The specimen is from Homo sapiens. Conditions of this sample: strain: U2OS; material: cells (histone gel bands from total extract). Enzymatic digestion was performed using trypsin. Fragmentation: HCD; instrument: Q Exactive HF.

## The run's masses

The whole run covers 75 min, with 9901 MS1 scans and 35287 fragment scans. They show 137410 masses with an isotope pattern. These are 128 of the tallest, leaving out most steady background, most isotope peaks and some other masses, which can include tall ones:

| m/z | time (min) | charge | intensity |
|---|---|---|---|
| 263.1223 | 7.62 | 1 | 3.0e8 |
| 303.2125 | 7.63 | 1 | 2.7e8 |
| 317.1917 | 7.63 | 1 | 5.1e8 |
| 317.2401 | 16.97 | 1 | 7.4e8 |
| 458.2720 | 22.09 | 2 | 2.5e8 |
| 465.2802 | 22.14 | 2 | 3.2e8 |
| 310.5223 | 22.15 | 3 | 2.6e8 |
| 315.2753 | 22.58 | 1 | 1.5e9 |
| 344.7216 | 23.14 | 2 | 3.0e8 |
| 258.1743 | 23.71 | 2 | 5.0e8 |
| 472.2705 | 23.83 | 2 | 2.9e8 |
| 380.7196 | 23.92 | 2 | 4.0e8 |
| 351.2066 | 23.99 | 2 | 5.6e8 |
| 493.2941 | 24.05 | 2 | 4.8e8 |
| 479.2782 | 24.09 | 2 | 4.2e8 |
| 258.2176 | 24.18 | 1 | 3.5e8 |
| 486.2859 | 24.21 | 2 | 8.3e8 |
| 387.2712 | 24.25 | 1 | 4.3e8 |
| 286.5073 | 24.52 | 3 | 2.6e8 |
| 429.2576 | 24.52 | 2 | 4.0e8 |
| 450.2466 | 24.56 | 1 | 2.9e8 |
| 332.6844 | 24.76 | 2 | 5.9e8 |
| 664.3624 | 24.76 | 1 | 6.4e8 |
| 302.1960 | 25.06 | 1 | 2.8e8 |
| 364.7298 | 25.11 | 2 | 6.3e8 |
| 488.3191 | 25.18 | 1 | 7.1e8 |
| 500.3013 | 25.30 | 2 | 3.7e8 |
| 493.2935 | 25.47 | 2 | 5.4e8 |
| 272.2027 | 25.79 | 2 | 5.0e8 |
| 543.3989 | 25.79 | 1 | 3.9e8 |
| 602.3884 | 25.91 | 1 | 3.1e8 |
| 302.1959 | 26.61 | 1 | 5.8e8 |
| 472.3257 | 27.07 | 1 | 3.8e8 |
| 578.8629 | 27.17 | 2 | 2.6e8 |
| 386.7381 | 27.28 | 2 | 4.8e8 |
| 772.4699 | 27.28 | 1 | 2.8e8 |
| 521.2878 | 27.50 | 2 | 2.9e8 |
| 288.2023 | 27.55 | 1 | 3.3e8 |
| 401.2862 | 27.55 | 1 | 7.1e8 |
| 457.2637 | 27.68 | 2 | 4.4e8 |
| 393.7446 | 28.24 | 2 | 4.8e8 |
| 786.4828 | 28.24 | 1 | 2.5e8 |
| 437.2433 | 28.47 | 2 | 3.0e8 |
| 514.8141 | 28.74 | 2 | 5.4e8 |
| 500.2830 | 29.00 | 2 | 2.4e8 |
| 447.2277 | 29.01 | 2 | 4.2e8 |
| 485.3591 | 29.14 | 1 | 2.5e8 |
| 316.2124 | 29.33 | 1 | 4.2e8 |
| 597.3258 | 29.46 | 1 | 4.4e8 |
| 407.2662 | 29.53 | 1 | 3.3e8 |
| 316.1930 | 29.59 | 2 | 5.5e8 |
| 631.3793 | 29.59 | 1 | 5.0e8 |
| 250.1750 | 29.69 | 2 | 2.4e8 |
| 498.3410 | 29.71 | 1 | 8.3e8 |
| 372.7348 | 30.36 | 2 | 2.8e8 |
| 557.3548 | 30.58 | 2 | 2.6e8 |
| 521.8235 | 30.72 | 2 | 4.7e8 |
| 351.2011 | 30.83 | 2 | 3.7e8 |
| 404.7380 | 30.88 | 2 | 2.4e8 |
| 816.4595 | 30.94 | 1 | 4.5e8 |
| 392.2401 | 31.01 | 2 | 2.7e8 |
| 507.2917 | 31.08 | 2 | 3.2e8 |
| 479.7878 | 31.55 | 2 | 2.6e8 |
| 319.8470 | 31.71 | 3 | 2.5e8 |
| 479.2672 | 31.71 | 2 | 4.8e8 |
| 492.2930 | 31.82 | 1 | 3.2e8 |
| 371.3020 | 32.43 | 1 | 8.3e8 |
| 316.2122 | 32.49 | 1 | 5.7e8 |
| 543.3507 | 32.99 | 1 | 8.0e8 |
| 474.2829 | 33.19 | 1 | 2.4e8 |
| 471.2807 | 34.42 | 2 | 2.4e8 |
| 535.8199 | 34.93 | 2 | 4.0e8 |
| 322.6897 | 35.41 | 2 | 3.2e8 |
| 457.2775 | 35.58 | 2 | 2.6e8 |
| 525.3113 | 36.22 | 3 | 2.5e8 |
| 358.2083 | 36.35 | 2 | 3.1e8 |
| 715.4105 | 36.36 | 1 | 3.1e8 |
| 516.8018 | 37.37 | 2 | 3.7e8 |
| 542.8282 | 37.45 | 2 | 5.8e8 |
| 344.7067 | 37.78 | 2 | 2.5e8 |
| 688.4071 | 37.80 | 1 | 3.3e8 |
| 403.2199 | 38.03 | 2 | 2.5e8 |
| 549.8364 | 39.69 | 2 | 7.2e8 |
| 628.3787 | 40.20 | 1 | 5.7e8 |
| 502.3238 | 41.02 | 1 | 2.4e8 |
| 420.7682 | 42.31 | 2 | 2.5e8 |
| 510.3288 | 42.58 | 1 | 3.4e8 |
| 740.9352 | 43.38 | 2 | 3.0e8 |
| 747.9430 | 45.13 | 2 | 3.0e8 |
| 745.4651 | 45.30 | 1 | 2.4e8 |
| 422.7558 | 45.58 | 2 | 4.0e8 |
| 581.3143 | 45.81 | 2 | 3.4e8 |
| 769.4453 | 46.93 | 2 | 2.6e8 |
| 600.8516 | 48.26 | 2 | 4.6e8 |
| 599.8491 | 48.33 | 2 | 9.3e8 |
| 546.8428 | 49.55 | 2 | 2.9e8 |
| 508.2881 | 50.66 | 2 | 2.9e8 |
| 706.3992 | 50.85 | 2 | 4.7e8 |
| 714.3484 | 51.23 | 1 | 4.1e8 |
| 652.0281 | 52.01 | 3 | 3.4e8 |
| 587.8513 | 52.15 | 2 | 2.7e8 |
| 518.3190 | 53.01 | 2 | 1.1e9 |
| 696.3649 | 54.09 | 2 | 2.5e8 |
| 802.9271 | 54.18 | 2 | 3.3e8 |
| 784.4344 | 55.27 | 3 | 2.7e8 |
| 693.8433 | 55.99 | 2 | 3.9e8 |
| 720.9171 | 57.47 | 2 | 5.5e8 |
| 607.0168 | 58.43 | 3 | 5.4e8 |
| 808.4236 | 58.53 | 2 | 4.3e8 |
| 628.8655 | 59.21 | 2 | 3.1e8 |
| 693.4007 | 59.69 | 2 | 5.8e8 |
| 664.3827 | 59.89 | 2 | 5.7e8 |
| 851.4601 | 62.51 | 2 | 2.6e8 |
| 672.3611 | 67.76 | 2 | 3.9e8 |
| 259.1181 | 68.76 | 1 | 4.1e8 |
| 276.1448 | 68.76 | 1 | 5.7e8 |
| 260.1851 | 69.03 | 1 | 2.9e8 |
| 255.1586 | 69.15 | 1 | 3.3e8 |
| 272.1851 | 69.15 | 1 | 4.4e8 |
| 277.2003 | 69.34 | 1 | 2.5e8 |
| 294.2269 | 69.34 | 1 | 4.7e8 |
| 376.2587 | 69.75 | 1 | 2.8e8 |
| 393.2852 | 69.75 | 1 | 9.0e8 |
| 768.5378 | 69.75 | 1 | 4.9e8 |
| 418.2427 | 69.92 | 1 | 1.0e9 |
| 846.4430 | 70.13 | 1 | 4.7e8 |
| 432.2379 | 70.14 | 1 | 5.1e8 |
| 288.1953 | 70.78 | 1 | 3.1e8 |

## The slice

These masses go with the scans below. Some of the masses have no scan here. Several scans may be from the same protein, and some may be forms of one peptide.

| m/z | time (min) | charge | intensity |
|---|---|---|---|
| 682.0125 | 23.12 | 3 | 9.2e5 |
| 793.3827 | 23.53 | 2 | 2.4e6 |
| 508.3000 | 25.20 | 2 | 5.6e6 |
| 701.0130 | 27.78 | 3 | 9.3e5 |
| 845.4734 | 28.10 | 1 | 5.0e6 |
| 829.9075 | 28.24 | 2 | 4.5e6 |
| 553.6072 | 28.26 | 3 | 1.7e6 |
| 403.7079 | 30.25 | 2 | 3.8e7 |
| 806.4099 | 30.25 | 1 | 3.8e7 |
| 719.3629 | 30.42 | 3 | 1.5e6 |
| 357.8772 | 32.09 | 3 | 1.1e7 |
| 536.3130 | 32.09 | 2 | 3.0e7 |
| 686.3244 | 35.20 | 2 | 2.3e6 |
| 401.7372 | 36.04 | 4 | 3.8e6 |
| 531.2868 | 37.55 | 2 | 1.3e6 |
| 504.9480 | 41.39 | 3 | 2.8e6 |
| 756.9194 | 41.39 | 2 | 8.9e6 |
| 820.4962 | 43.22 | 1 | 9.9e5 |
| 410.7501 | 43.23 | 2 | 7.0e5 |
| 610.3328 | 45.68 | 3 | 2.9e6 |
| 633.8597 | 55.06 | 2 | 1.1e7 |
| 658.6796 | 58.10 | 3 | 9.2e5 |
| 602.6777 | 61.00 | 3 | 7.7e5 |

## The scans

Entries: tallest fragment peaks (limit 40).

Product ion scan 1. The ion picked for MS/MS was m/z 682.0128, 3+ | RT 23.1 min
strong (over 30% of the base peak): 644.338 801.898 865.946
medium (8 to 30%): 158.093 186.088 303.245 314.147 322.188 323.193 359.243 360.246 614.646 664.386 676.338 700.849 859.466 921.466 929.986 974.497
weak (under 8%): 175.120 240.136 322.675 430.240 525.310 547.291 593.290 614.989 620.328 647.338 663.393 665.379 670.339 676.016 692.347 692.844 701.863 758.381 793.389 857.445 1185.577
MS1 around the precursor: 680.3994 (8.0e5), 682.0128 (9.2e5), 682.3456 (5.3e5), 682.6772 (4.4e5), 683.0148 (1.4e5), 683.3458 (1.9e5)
Top hit: NAQKSNQNGKDSKPSSTPR, firm
Source protein: Nucleophosmin (NPM1, P06748)
Peak labels:
a2: 158.093
y1: 175.120
b2: 186.088
b3: 314.147
y6^2+: 322.675
y8^2+: 430.240
y5: 547.291
b11^2+: 593.290
y6: 644.338
precursor-H2O^3+: 676.016
precursor-NH3^3+: 676.338
b13-NH3^2+: 692.347
y13-NH3^2+: 692.844
b13^2+: 700.849
y14^2+: 758.381
y15-NH3^2+: 793.389
y15^2+: 801.898
y16-NH3^2+: 857.445
y8: 859.466
y16^2+: 865.946
y17-NH3^2+: 921.466
y17^2+: 929.986
y9: 974.497
b11: 1185.577

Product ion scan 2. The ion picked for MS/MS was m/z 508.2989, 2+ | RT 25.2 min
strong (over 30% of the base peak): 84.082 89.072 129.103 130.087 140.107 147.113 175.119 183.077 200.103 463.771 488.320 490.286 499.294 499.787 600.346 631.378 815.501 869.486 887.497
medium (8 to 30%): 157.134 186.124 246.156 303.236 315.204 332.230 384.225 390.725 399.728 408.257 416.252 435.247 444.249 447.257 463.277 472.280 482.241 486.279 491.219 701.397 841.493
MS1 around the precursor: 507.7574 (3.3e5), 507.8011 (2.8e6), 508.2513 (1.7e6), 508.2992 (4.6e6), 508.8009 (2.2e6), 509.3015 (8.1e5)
Top hit: KSIRDTPAK, firm
Source protein: Nucleophosmin (NPM1, P06748)
Peak labels:
K-NH3 immonium: 84.082
y1-H2O: 129.103
y1-NH3: 130.087
y1: 147.113
y3: 315.204
b7-H2O^2+: 390.725
b7^2+: 399.728
y4: 416.252
b8^2+: 435.247
y8^2+: 444.249
precursor-H2O^2+: 499.294
precursor-NH3^2+: 499.787
b5: 600.346
b6: 701.397
a8: 841.493
b8: 869.486
y8: 887.497

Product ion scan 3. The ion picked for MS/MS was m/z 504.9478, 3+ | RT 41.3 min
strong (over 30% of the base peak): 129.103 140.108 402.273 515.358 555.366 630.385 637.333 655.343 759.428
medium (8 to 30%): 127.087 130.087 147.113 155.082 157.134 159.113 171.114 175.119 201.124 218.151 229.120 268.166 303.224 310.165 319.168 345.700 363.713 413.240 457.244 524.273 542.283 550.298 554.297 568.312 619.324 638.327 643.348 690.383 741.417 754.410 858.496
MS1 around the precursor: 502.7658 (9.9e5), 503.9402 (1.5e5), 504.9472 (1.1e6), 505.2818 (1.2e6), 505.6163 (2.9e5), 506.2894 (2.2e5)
Top hit: TPKGPSSVEDIK[Propionyl]AK, good
Source protein: Nucleophosmin (NPM1, P06748)
Peak labels:
internal-GP-CO: 127.087
y1-H2O: 129.103
y1-NH3: 130.087
y1: 147.113
internal-GP: 155.082
a2: 171.114
y2-NH3: 201.124
y2: 218.151
internal-VE: 229.120
b7-H2O^2+: 319.168
y3: 402.273
internal-DIK[Propionyl]: 413.240
y4: 515.358
internal-EDIK[Propionyl]: 542.283
b6-H2O: 550.298
internal-PKGPSS: 554.297
b6: 568.312
y5: 630.385
b7-H2O: 637.333
b7: 655.343
y6-H2O: 741.417
b8: 754.410
y6: 759.428
y7: 858.496

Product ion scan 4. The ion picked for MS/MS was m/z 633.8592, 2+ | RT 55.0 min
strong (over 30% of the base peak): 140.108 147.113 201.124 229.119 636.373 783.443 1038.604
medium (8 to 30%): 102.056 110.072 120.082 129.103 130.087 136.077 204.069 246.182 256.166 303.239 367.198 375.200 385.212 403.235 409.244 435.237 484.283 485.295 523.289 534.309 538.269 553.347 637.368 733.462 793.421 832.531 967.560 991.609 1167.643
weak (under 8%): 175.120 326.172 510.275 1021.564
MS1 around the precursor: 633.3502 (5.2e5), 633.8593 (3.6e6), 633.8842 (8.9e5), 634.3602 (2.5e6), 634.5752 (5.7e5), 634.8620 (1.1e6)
Top hit: VEAK[Propionyl]FINYVK, good
Source protein: Nucleophosmin (NPM1, P06748)
Peak labels:
E immonium: 102.056
F immonium: 120.082
y1-H2O: 129.103
y1-NH3: 130.087
Y immonium: 136.077
y1: 147.113
a2: 201.124
b2: 229.119
y2: 246.182
internal-AK[Propionyl]: 256.166
internal-EAK[Propionyl]-H2O: 367.198
internal-EAK[Propionyl]: 385.212
internal-AK[Propionyl]F: 403.235
y3: 409.244
b4: 484.283
y4: 523.289
internal-FINY: 538.269
y5: 636.373
y6: 783.443
y7: 967.560
y8: 1038.604
y9: 1167.643

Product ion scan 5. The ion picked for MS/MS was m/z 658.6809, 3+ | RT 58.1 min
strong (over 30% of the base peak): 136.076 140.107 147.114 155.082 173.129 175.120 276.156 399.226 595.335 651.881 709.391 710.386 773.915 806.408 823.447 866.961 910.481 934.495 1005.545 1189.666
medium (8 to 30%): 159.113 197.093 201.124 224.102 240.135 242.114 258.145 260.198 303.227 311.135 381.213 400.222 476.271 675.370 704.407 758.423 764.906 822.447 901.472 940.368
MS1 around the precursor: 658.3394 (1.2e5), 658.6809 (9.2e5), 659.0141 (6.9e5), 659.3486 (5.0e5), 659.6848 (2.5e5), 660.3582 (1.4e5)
Top hit: GPSSVEDIK[Propionyl]AKMQASIEK, good
Source protein: Nucleophosmin (NPM1, P06748)
Peak labels:
y1: 147.114
b2: 155.082
internal-SI-CO: 173.129
internal-SI: 201.124
b3-H2O: 224.102
b3: 242.114
y2-H2O: 258.145
y2: 276.156
b4-H2O: 311.135
internal-QASI: 400.222
y4: 476.271
y10^2+: 595.335
y11^2+: 651.881
y6: 675.370
y12^2+: 709.391
y13-H2O^2+: 764.906
y13^2+: 773.915
y7: 806.408
y14^2+: 823.447
y15^2+: 866.961
y16-H2O^2+: 901.472
y16^2+: 910.481
y8: 934.495
y9: 1005.545
y10: 1189.666

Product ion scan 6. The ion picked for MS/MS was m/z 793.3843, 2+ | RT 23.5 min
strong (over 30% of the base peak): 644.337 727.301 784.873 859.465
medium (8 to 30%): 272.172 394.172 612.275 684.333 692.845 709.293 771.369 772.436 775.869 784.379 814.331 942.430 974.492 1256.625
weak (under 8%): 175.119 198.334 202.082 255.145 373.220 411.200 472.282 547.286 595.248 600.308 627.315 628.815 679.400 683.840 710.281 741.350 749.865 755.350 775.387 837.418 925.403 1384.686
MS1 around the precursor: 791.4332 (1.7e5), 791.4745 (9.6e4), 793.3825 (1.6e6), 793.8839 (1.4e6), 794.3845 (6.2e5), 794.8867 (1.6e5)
Against scan 1, the neutral mass is about 458.26 Da lighter. Shared peaks include that scan's y1, y5, y6, y8 and y9. Shifted by that mass: scan 1's b11 to 727.301 (b7 here).
Top hit: SNQN[Ammonia-loss]GKDSKPSSTPR, fair
Source protein: Nucleophosmin (NPM1, P06748), if the peptide is right
Peak labels:
y1: 175.119
b2: 202.082
y2-NH3: 255.145
y2: 272.172
y3: 373.220
internal-QN[Ammonia-loss]GK: 411.200
y5: 547.286
b6-NH3: 595.248
b6: 612.275
y6-NH3: 627.315
y12^2+: 628.815
y6: 644.337
y13-H2O^2+: 683.840
y13-NH3^2+: 684.333
y13^2+: 692.845
b7-H2O: 709.293
b7-NH3: 710.281
b7: 727.301
y14-NH3^2+: 741.350
y14^2+: 749.865
y7: 772.436
precursor-H2O^2+: 784.379
precursor-NH3^2+: 784.873
b8: 814.331
y8: 859.465
b9-NH3: 925.403
b9: 942.430
y9: 974.492
y12: 1256.625
y13: 1384.686

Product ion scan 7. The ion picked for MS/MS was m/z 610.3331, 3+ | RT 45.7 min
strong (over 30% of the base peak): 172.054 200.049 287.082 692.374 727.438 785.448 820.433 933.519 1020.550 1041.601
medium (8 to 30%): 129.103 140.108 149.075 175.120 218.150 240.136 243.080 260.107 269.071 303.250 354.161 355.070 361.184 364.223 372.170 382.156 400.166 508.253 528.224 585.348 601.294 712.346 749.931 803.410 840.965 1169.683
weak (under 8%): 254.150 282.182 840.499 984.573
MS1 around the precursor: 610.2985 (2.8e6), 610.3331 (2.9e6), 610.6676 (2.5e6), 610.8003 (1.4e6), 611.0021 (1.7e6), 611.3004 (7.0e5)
Top hit: MQASIEKGGSLPK[Propionyl]VEAK, good
Source protein: Nucleophosmin (NPM1, P06748)
Peak labels:
y1-H2O: 129.103
y2: 218.150
b2-NH3: 243.080
b2: 260.107
y6^2+: 364.223
b4-H2O: 400.166
y11^2+: 585.348
b13^2+: 692.374
y6: 727.438
y14^2+: 749.931
y15^2+: 785.448
y16-NH3^2+: 840.965
y9: 984.573
y10: 1041.601
y11: 1169.683

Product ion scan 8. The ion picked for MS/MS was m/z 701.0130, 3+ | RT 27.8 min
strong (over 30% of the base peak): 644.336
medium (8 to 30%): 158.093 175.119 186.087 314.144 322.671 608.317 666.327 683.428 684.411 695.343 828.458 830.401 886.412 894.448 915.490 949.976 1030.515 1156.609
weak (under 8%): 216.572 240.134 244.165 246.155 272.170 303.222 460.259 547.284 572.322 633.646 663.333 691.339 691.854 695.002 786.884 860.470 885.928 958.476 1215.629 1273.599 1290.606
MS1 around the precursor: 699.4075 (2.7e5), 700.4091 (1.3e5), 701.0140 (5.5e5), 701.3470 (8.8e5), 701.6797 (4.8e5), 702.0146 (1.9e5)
Top hit: NAQKSNQNGKDSK[Carbamidomethyl]PSSTPR, speculative; else NAQKSNQNGK[Carbamidomethyl]DSKPSSTPR, speculative
Source protein: Nucleophosmin (NPM1, P06748), if the peptide is right
Peak labels for the first candidate:
a2: 158.093
y1: 175.119
b2: 186.087
y2: 272.170
b3: 314.144
y6^2+: 322.671
y4: 460.259
y5: 547.284
y6: 644.336
precursor-H2O^3+: 695.002
precursor-NH3^3+: 695.343
y14^2+: 786.884
y15^2+: 830.401
y16-NH3^2+: 885.928
y16^2+: 894.448
y17-NH3^2+: 949.976
y17^2+: 958.476

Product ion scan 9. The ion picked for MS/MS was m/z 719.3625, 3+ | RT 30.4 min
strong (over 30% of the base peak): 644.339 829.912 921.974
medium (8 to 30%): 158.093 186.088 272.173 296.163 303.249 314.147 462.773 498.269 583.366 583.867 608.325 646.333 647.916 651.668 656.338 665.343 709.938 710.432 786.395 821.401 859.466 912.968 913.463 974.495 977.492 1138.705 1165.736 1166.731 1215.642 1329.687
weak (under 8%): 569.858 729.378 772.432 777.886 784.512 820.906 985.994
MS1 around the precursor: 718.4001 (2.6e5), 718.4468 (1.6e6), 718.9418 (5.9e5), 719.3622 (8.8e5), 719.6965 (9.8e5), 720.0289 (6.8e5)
Against scan 1, the neutral mass is about 112.05 Da heavier. Recurring here: scan 1's b2, b3, y6, y8 and y9. Moved by the same mass, divided by the ion's charge: that scan's y16^2+ to 921.974, y17^2+ to 985.994.
Top hit: NAQK[Propionyl]SNQNGK[Propionyl]DSKPSSTPR, good
Source protein: Nucleophosmin (NPM1, P06748)
Peak labels:
a2: 158.093
b2: 186.088
y2: 272.173
b3: 314.147
b4: 498.269
y11^2+: 608.325
y6: 644.339
y12-H2O^2+: 656.338
y12^2+: 665.343
y13^2+: 729.378
y7: 772.432
y14-NH3^2+: 777.886
y14^2+: 786.395
y15-H2O^2+: 820.906
y15-NH3^2+: 821.401
y15^2+: 829.912
y8: 859.466
y16-H2O^2+: 912.968
y16-NH3^2+: 913.463
y16^2+: 921.974
y9: 974.495
y17-NH3^2+: 977.492
y17^2+: 985.994
y11: 1215.642
y12: 1329.687

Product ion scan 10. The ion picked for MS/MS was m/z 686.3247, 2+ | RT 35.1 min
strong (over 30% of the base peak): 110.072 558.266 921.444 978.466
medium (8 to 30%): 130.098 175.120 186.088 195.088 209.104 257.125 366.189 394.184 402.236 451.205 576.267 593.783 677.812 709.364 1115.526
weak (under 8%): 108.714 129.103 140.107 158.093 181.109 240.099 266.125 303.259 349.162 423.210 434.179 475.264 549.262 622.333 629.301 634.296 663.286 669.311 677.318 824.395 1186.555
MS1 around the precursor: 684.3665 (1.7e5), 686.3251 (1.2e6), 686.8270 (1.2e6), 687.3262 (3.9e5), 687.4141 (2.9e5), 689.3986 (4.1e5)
Top hit: NAAHGPDSFASAAR, firm
Source protein: Nucleoside diphosphate kinase homolog 7 (NME7, Q9Y5B8)
Peak labels:
H immonium: 110.072
a2: 158.093
y1: 175.120
internal-AH-CO: 181.109
b2: 186.088
internal-HG: 195.088
internal-AH: 209.104
b3-NH3: 240.099
b3: 257.125
internal-AHG: 266.125
a4: 366.189
b4: 394.184
a5: 423.210
b5-NH3: 434.179
b5: 451.205
y5: 475.264
y11-H2O^2+: 549.262
y11^2+: 558.266
y12^2+: 593.783
y6: 622.333
y13^2+: 629.301
b7: 663.286
precursor-H2O^2+: 677.318
precursor-NH3^2+: 677.812
y7: 709.364
y8: 824.395
y9: 921.444
y10: 978.466
y11: 1115.526
y12: 1186.555

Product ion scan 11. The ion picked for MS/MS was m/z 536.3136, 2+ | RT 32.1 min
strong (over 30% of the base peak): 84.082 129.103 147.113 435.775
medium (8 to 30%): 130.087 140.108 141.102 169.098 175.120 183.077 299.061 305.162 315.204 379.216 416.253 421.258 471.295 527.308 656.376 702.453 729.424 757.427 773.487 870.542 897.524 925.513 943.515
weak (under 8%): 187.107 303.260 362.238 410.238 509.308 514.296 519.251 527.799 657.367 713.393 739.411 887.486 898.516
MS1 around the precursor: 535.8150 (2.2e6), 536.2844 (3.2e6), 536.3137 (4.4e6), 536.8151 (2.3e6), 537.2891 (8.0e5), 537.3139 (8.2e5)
Compared with scan 2, this peptide measures about 56.03 Da heavier. The peaks in common include scan 2's y1, y3 and y4. Moved by the same mass: that scan's b5 to 656.376, b6 to 757.427, b8 to 925.513.
Top hit: K[Propionyl]SIRDTPAK, good
Source protein: Nucleophosmin (NPM1, P06748)
Peak labels:
K-NH3 immonium: 84.082
y1-H2O: 129.103
y1-NH3: 130.087
y1: 147.113
y3: 315.204
b6^2+: 379.216
y4: 416.253
precursor-H2O^2+: 527.308
precursor-NH3^2+: 527.799
b5: 656.376
a6: 729.424
b6-H2O: 739.411
b6: 757.427
a8: 897.524
b8: 925.513

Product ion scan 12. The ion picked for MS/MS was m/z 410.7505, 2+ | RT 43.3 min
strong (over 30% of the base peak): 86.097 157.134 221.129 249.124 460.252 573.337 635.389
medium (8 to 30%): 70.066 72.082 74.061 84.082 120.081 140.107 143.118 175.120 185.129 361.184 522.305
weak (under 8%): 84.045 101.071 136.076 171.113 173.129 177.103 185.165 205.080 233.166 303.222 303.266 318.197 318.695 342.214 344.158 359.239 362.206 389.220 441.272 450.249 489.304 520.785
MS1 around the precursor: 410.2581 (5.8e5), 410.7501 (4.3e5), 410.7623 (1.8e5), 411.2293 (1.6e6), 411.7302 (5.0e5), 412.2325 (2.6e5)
Top hit: AIFGKTK[Propionyl], good; else AIFGK[Propionyl]TK, speculative
Source protein: Nucleoside diphosphate kinase homolog 7 (NME7, Q9Y5B8)
Peak labels for the first candidate:
T immonium: 74.061
K-NH3 immonium: 84.082
L/I immonium: 86.097
F immonium: 120.081
a2: 157.134
b2: 185.129
y5^2+: 318.695
b4: 389.220
y4: 489.304

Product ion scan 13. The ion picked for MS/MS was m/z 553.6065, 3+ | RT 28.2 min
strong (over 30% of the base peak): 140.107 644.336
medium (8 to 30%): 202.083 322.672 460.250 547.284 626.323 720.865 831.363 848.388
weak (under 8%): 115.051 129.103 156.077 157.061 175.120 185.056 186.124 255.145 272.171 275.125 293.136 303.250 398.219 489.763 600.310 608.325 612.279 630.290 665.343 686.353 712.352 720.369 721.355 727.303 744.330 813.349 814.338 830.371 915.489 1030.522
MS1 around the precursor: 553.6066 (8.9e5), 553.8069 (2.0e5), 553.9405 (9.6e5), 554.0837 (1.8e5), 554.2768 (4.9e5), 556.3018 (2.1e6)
Relative to scan 9, the neutral mass is about 497.27 Da lighter. Recurring here: that scan's y2, y6, y11^2+ and y12^2+.
Top hit: SNQNGKDSK[Propionyl]PSSTPR, good
Source protein: Nucleophosmin (NPM1, P06748)
Peak labels:
y1: 175.120
b2-NH3: 185.056
internal-GK: 186.124
b2: 202.083
y2-NH3: 255.145
y2: 272.171
y6^2+: 322.672
y4: 460.250
y5: 547.284
y11^2+: 608.325
b6-NH3: 612.279
y6-H2O: 626.323
y6: 644.336
y12^2+: 665.343
y13-H2O^2+: 720.369
y13-NH3^2+: 720.865
b7-NH3: 727.303
b7: 744.330
b8-H2O: 813.349
b8-NH3: 814.338
b8: 831.363
y8: 915.489
y9: 1030.522

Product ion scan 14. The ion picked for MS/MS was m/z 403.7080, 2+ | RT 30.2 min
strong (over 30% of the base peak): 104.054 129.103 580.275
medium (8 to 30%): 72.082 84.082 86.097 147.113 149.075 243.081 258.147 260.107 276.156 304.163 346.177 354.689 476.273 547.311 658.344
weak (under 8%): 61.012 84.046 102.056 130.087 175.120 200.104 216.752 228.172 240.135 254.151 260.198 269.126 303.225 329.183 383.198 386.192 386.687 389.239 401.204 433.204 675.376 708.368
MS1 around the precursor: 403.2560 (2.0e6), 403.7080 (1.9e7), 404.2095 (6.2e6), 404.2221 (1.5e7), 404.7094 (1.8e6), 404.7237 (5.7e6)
Against scan 5, this peptide measures about 1167.62 Da lighter. The peaks in common include scan 5's y1, y2, y4 and y6.
Top hit: MQASIEK, firm
Source protein: Nucleophosmin (NPM1, P06748)
Peak labels:
E-H2O immonium: 84.046
K-NH3 immonium: 84.082
L/I immonium: 86.097
E immonium: 102.056
M immonium: 104.054
y1-H2O: 129.103
y1-NH3: 130.087
y1: 147.113
internal-QA: 200.104
b2-NH3: 243.081
y2-H2O: 258.147
b2: 260.107
y2: 276.156
y6-H2O^2+: 329.183
y3: 389.239
internal-ASIE: 401.204
y4: 476.273
y5: 547.311
y6-NH3: 658.344
y6: 675.376

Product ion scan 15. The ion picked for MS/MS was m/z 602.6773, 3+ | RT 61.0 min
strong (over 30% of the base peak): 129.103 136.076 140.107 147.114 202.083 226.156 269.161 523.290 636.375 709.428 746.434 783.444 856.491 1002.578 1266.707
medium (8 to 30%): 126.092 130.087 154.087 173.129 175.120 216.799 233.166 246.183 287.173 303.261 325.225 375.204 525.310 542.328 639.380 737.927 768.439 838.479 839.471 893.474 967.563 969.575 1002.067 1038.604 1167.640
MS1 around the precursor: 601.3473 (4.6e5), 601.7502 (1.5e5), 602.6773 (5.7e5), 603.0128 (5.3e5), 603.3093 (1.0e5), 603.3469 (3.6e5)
Compared with scan 4, the neutral mass is about 539.31 Da heavier. Recurring here: that scan's y1, y2, y4, y5, y6, y7, y8 and y9. Shifted by that mass: that scan's b2 to 768.439 (b8 here).
Top hit: GGSLPKVEAK[Propionyl]FINYVK, good
Source protein: Nucleophosmin (NPM1, P06748)
Peak labels:
y1-H2O: 129.103
y1-NH3: 130.087
Y immonium: 136.076
y1: 147.114
b3: 202.083
internal-PK: 226.156
y2: 246.183
internal-PKV: 325.225
internal-FIN: 375.204
y4: 523.290
y5: 636.375
b7: 639.380
internal-PKVEAK[Propionyl]: 709.428
y12-NH3^2+: 737.927
y12^2+: 746.434
b8: 768.439
y6: 783.444
b9: 839.471
y7: 967.563
y8: 1038.604
y9: 1167.640
y10: 1266.707

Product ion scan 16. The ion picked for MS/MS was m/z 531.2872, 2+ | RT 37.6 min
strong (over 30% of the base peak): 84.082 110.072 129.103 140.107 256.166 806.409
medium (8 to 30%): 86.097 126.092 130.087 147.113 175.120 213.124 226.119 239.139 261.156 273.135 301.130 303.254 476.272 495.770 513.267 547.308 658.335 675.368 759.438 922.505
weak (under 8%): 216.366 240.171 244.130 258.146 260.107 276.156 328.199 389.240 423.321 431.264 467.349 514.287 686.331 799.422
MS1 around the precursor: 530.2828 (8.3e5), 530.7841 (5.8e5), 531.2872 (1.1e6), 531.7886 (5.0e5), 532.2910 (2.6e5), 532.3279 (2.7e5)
Against scan 5, this peptide measures about 912.46 Da lighter. Recurring here: scan 5's y1, y2, y4, y6 and y7.
Top hit: AK[Propionyl]MQASIEK, good
Source protein: Nucleophosmin (NPM1, P06748)
Peak labels:
K-NH3 immonium: 84.082
L/I immonium: 86.097
y1-H2O: 129.103
y1-NH3: 130.087
y1: 147.113
b2-NH3: 239.139
b2: 256.166
y2-H2O: 258.146
y2: 276.156
y3: 389.240
y4: 476.272
y8^2+: 495.770
y5: 547.308
y6-NH3: 658.335
y6: 675.368
y7: 806.409

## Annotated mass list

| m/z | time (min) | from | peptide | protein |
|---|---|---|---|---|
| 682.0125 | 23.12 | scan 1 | NAQKSNQNGKDSKPSSTPR | NPM1 |
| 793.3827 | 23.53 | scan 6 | SNQN[Ammonia-loss]GKDSKPSSTPR (uncertain) | NPM1, if the peptide is right |
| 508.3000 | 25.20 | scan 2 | KSIRDTPAK | NPM1 |
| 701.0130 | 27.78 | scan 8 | NAQKSNQNGKDSK[Carbamidomethyl]PSSTPR (only a guess) | NPM1, if the peptide is right |
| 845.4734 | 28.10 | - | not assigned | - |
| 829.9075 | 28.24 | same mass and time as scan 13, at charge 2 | SNQNGKDSK[Propionyl]PSSTPR | NPM1 |
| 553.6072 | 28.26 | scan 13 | SNQNGKDSK[Propionyl]PSSTPR | NPM1 |
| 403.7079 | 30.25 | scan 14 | MQASIEK | NPM1 |
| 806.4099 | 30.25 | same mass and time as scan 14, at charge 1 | MQASIEK | NPM1 |
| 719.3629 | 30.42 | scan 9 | NAQK[Propionyl]SNQNGK[Propionyl]DSKPSSTPR | NPM1 |
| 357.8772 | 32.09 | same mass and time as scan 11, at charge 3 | K[Propionyl]SIRDTPAK | NPM1 |
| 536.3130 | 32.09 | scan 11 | K[Propionyl]SIRDTPAK | NPM1 |
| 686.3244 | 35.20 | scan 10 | NAAHGPDSFASAAR | NME7 |
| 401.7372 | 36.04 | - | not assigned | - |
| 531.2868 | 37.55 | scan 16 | AK[Propionyl]MQASIEK | NPM1 |
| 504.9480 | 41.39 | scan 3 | TPKGPSSVEDIK[Propionyl]AK | NPM1 |
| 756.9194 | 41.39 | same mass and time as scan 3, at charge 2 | TPKGPSSVEDIK[Propionyl]AK | NPM1 |
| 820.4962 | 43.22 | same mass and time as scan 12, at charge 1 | AIFGKTK[Propionyl] (site uncertain) | NME7 |
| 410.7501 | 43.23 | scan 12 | AIFGKTK[Propionyl] (site uncertain) | NME7 |
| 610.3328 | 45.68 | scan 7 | MQASIEKGGSLPK[Propionyl]VEAK | NPM1 |
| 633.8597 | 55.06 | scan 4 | VEAK[Propionyl]FINYVK | NPM1 |
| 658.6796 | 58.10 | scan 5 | GPSSVEDIK[Propionyl]AKMQASIEK | NPM1 |
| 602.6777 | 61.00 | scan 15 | GGSLPKVEAK[Propionyl]FINYVK | NPM1 |

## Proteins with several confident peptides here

- Scans 1, 2, 3, 4, 5, 7, 9, 11, 13, 14, 15 and 16: 10 peptides of Nucleophosmin (NPM1, P06748). These scans cover residues 194-221 and 237-273 of its 294 residues. Scans 6 and 8 may belong here too.
- Scans 10 and 12: 2 peptides of Nucleoside diphosphate kinase homolog 7 (NME7, Q9Y5B8). These scans cover residues 203-216 and 343-349 of its 376 residues.